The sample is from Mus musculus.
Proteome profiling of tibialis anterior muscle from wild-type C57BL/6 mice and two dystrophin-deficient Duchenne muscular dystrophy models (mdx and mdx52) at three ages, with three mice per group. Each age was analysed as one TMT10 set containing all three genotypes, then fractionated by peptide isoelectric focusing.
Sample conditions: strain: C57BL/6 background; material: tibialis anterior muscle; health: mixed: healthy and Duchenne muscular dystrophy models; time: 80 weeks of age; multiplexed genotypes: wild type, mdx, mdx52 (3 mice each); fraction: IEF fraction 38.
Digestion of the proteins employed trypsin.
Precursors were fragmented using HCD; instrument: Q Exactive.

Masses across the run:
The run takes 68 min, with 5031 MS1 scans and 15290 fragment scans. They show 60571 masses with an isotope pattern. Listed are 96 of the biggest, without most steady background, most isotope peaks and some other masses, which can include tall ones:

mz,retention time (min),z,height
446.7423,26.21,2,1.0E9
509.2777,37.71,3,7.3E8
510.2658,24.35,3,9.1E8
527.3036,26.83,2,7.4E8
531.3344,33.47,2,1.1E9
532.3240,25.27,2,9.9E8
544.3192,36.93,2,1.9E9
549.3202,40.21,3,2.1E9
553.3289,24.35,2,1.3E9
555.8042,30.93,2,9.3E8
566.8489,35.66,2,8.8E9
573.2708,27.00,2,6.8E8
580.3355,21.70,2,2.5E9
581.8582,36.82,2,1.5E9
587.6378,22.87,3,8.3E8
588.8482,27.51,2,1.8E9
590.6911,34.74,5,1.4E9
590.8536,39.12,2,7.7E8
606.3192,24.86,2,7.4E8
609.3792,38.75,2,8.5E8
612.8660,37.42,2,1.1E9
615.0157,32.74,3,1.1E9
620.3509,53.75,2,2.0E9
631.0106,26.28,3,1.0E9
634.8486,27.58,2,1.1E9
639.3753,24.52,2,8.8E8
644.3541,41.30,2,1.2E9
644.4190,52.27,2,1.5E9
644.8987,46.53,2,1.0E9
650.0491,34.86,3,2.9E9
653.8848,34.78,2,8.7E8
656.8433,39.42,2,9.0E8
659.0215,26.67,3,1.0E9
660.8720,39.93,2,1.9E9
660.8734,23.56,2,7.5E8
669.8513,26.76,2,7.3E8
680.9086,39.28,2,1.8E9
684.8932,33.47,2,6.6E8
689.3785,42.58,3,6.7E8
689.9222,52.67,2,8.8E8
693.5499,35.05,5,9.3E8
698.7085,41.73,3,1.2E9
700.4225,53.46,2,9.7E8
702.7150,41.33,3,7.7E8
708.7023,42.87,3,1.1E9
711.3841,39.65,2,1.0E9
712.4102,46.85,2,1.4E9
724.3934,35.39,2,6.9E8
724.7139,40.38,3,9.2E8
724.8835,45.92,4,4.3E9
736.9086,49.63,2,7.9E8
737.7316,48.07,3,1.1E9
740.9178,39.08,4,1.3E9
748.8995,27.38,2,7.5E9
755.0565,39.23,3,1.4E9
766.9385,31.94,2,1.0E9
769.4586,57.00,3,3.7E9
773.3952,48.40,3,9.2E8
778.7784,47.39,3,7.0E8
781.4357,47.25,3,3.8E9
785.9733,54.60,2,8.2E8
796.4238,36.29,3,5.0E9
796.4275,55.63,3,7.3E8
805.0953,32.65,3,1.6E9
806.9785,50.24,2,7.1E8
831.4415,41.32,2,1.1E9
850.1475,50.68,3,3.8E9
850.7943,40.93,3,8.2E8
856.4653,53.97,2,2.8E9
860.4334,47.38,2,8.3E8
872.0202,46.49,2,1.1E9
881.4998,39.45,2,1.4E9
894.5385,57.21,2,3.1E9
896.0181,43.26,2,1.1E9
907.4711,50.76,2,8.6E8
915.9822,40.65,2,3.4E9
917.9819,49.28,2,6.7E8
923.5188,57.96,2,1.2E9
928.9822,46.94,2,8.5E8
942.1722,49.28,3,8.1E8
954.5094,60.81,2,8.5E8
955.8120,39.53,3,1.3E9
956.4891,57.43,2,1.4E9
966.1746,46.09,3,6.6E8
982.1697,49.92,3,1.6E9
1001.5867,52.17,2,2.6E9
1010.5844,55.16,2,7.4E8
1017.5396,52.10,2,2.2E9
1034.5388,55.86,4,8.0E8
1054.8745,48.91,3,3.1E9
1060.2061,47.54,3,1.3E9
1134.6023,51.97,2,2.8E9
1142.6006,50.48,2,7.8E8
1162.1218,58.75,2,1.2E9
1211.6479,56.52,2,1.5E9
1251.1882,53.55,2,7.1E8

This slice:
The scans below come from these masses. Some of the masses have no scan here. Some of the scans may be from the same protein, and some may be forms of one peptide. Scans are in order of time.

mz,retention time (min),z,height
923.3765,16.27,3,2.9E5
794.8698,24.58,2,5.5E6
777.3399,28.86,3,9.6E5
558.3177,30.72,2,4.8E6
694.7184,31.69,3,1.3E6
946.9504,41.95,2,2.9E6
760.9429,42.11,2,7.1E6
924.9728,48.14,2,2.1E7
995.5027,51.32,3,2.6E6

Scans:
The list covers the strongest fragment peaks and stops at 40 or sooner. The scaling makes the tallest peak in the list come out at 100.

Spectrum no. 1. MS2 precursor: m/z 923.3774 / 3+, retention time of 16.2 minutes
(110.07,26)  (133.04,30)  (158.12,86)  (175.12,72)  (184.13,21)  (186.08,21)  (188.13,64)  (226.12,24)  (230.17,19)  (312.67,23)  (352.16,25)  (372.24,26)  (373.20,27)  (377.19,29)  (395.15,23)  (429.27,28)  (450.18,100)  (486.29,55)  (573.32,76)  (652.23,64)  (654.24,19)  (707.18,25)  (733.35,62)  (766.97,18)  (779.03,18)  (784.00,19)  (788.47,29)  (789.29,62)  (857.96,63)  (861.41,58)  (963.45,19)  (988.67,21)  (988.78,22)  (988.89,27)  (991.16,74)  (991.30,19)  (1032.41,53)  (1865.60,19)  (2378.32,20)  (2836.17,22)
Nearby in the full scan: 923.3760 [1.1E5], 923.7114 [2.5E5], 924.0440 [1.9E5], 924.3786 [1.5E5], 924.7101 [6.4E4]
Matched peaks: immonium H (110.07), immonium C(cam) (133.04), y1 (175.12), PQ internal (226.12), cleaved tag (230.17), b2 (372.24), y6++ (395.15), b3 (429.27), y3 (450.18), b4 (486.29), b5 (573.32), y5 (652.23), b6 (733.35), y6 (789.29), b7 (861.41), y9 (1032.41)
Likeliest peptide: [TMT6plex]-AAGGSC[Carbamidomethyl]QTC[Carbamidomethyl]DC[Carbamidomethyl]NPQGSVHSDC[Carbamidomethyl]DR
Posterior probability: 99%
From: Laminin subunit alpha-1 (Lama1, P19137)

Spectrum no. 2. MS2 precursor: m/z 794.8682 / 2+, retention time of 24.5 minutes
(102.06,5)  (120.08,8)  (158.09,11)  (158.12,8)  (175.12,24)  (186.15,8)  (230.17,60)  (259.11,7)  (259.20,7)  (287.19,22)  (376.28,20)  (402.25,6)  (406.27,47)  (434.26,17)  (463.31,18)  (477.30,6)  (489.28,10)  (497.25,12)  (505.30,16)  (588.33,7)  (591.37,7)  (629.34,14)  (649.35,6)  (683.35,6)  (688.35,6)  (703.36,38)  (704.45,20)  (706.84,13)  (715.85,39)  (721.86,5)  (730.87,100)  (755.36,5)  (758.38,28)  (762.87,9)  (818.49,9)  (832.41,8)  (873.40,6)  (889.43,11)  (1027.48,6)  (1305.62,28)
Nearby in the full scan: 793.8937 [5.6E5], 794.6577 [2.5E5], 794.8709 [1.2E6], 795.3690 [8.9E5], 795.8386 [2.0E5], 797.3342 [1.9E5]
Matched peaks: immonium E (102.06), immonium F (120.08), y1-NH3 (158.09), y1 (175.12), cleaved tag (230.17), a1 (259.20), b1 (287.19), y3 (402.25), a2 (406.27), b2 (434.26), a3 (477.30), y4 (489.28), b3 (505.30), b4-CH4SO (588.33), y6-CH4SO (629.34), b5-CH4SO (703.36), y7-CH4SO (758.38), prec-CH4SO++ (762.87), b6-CH4SO (832.41), y8-CH4SO (873.40), b7-CH4SO (889.43)
Likeliest peptide: [TMT6plex]-GFAM[Oxidation]DEGM[Oxidation]SQVR
Posterior probability: 99%
From: Svs2 protein (Semg1, Q3B802)

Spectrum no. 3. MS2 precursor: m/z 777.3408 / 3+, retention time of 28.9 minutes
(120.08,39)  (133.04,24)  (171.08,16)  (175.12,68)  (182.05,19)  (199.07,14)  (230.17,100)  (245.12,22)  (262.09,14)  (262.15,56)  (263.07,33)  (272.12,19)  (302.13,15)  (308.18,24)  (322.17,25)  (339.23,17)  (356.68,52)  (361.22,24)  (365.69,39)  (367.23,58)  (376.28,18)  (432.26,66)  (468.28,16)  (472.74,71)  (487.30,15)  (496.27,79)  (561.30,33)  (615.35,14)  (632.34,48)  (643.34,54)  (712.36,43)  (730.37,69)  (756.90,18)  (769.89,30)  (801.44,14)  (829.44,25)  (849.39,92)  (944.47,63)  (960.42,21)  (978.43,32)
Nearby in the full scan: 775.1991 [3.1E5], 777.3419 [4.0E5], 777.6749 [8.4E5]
Matched peaks: immonium F (120.08), immonium C(cam) (133.04), y1 (175.12), cleaved tag (230.17), y2-NH3 (245.12), TC[Carbamidomethyl] internal (262.09), y2 (262.15), DM[Oxidation] internal (263.07), AEA internal (272.12), SVD internal (302.13), b3++ (322.17), a1 (339.23), b4-H2O++ (356.68), y3 (361.22), b4++ (365.69), b1 (367.23), y4 (432.26), a2 (468.28), b6++ (472.74), b2 (496.27), y5 (561.30), a3 (615.35), y6 (632.34), b3 (643.34), b4-H2O (712.36), b4 (730.37), a5 (801.44), b5 (829.44), y8 (849.39), b6 (944.47), y9-H2O (960.42), y9 (978.43)
Likeliest peptide: [TMT6plex]-HEFSVDM[Oxidation]TC[Carbamidomethyl]EGC[Carbamidomethyl]AEAVSR
Posterior probability: 99%
From: Copper transport protein ATOX1 (Atox1, O08997)

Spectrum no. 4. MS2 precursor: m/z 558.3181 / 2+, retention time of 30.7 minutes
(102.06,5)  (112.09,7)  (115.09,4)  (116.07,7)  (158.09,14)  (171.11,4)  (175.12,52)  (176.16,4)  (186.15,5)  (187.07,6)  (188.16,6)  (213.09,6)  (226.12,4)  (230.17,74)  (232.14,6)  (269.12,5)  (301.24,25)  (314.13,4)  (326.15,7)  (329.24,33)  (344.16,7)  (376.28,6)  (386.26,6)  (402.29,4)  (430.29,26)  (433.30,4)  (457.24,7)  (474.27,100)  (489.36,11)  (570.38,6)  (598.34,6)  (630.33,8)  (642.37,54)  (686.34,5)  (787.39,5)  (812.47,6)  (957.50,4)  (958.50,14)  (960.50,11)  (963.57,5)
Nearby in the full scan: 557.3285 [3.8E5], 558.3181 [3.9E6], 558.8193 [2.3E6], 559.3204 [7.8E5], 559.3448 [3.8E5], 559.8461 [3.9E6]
Matched peaks: immonium E (102.06), immonium R-NH3 (112.09), y1-NH3 (158.09), LG internal (171.11), y1 (175.12), GE internal (187.07), PD internal (213.09), cleaved tag (230.17), a1 (301.24), TPD internal (314.13), b1 (329.24), y3-NH3 (344.16), a2 (402.29), b2 (430.29), y4-NH3 (457.24), y4 (474.27), b4 (642.37), y6 (686.34), y7 (787.39), b6 (812.47)
Likeliest peptide: [TMT6plex]-VTPDLGER
Posterior probability: 99%
From: BTB/POZ domain-containing protein KCTD15 (Kctd15, Q8K0E1)

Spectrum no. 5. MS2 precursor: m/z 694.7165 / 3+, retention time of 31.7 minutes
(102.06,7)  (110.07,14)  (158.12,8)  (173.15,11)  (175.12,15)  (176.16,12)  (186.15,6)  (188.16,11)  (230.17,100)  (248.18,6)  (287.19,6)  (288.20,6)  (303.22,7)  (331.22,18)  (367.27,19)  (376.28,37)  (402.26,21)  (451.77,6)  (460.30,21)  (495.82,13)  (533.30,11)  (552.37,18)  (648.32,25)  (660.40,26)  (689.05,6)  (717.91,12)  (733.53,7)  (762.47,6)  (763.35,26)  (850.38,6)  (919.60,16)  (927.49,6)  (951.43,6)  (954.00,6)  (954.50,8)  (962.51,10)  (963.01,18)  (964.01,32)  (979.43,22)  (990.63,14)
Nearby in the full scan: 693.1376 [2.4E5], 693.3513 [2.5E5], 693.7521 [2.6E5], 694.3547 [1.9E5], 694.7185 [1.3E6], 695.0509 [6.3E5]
Matched peaks: immonium E (102.06), cleaved tag (230.17), a1 (303.22), b1 (331.22), y2++ (367.27), y1 (376.28), b2 (402.26), y4++ (460.30), y5++ (495.82), b3 (533.30), y6++ (552.37), b4 (648.32), y8++ (660.40), prec-NH3+++ (689.05), y9++ (717.91), y2 (733.53), b5 (763.35), b6 (850.38), y4 (919.60), a7 (951.43), b7 (979.43), y5 (990.63)
Likeliest peptide: [TMT6plex]-TAMDN[Deamidated]SEIAGEK[TMT6plex]K[TMT6plex]
Posterior probability: 99%
From: MICOS complex subunit Mic60 (Immt, Q8CAQ8)

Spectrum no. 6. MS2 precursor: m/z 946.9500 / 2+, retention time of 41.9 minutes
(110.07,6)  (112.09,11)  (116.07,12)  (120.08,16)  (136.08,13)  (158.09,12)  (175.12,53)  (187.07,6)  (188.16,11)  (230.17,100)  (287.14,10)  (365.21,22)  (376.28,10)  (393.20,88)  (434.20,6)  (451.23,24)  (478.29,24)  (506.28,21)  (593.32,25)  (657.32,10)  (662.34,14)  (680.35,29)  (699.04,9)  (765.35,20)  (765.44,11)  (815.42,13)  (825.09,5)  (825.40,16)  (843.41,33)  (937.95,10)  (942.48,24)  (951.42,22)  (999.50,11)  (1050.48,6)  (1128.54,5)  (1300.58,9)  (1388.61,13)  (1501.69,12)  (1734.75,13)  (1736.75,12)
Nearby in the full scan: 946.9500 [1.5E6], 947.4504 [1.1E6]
Matched peaks: immonium R-NH3 (112.09), immonium F (120.08), immonium Y (136.08), y1-NH3 (158.09), y1 (175.12), GE internal (187.07), cleaved tag (230.17), y2-NH3 (287.14), a1 (365.21), b1 (393.20), y3-NH3 (434.20), y3 (451.23), a2 (478.29), b2 (506.28), b3 (593.32), b4-H2O (662.34), b4 (680.35), y6 (765.35), a5 (815.42), b5-H2O (825.40), b5 (843.41), prec-H2O++ (937.95), b6 (942.48), y8 (951.42), b7 (999.50), y9 (1050.48), b8 (1128.54), y11 (1300.58)
Likeliest peptide: [TMT6plex]-M[Dioxidation]ISSYVGENAEFER
Posterior probability: 90%
From: Succinyl-CoA:3-ketoacid coenzyme A transferase 1, mitochondrial (Oxct1, Q9D0K2)

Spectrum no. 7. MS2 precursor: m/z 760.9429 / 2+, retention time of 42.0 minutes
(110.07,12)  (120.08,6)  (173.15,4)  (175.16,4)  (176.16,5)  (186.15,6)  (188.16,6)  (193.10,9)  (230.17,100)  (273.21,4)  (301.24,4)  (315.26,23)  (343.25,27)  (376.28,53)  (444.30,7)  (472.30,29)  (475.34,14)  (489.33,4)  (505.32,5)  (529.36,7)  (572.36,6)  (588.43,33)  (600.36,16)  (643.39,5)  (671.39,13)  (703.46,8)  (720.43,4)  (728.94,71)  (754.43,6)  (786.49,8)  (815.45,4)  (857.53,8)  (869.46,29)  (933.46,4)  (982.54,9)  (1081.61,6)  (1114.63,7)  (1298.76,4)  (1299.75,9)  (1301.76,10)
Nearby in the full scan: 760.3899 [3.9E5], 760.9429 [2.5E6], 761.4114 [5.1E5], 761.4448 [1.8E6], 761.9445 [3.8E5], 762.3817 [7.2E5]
Matched peaks: cleaved tag (230.17), a1 (315.26), b1 (343.25), y1 (376.28), a2 (444.30), b2 (472.30), y2 (475.34), a3 (572.36), y3 (588.43), b3 (600.36), b4 (671.39), y4 (703.46), prec-CH4SO++ (728.94), b5-CH4SO (754.43), y5-CH4SO (786.49), y6-CH4SO (857.53), b6-CH4SO (869.46), b6 (933.46), b7-CH4SO (982.54), b8-CH4SO (1081.61), y8-CH4SO (1114.63)
Likeliest peptide: [TMT6plex]-IEQAM[Oxidation]DLVK[TMT6plex]
Posterior probability: 99%
From: TSC22 domain family protein 4 (Tsc22d4, Q9EQN3) (or a close relative)

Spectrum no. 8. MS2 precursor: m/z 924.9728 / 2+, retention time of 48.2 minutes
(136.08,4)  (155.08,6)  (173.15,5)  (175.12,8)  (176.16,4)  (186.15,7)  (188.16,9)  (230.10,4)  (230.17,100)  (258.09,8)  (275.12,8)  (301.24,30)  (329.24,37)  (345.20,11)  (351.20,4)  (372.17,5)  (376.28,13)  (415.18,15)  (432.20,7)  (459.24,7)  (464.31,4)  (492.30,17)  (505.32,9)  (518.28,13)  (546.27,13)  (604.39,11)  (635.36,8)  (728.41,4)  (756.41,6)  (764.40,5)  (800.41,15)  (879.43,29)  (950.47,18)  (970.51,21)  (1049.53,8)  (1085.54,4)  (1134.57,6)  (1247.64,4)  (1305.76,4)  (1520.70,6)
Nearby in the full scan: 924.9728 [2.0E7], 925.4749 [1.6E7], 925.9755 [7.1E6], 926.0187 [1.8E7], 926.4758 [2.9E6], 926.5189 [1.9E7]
Matched peaks: immonium Y (136.08), PG internal (155.08), y1 (175.12), PC[Carbamidomethyl]-CO internal (230.10), cleaved tag (230.17), PC[Carbamidomethyl] internal (258.09), a1 (301.24), b1 (329.24), y3-NH3 (415.18), y3 (432.20), a2 (464.31), b2 (492.30), b3 (635.36), b4 (764.40), y7 (800.41), b5 (879.43), b6 (950.47), y9 (970.51), b7 (1049.53), y10 (1085.54), y13 (1520.70)
Likeliest peptide: [TMT6plex]-VYE[Methyl]EDAVPGLTPC[Carbamidomethyl]R
Posterior probability: 85%
From: Cytochrome b-c1 complex subunit 1, mitochondrial (Uqcrc1, Q9CZ13)

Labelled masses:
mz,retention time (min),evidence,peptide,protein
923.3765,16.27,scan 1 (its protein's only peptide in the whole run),[TMT6plex]-AAGGSC[Carbamidomethyl]QTC[Carbamidomethyl]DC[Carbamidomethyl]NPQGSVHSDC[Carbamidomethyl]DR,Lama1 (rests on one peptide)
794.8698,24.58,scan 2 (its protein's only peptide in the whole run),[TMT6plex]-GFAM[Oxidation]DEGM[Oxidation]SQVR,Semg1 (rests on one peptide)
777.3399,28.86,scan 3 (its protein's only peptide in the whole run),[TMT6plex]-HEFSVDM[Oxidation]TC[Carbamidomethyl]EGC[Carbamidomethyl]AEAVSR,Atox1 (rests on one peptide)
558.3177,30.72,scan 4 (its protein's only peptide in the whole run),[TMT6plex]-VTPDLGER,Kctd15 (rests on one peptide)
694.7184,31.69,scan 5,[TMT6plex]-TAMDN[Deamidated]SEIAGEK[TMT6plex]K[TMT6plex],Immt
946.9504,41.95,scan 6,[TMT6plex]-M[Dioxidation]ISSYVGENAEFER,Oxct1
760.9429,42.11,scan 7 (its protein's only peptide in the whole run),[TMT6plex]-IEQAM[Oxidation]DLVK[TMT6plex],Tsc22d4 (or a close relative) (rests on one peptide)
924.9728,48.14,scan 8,[TMT6plex]-VYE[Methyl]EDAVPGLTPC[Carbamidomethyl]R,Uqcrc1
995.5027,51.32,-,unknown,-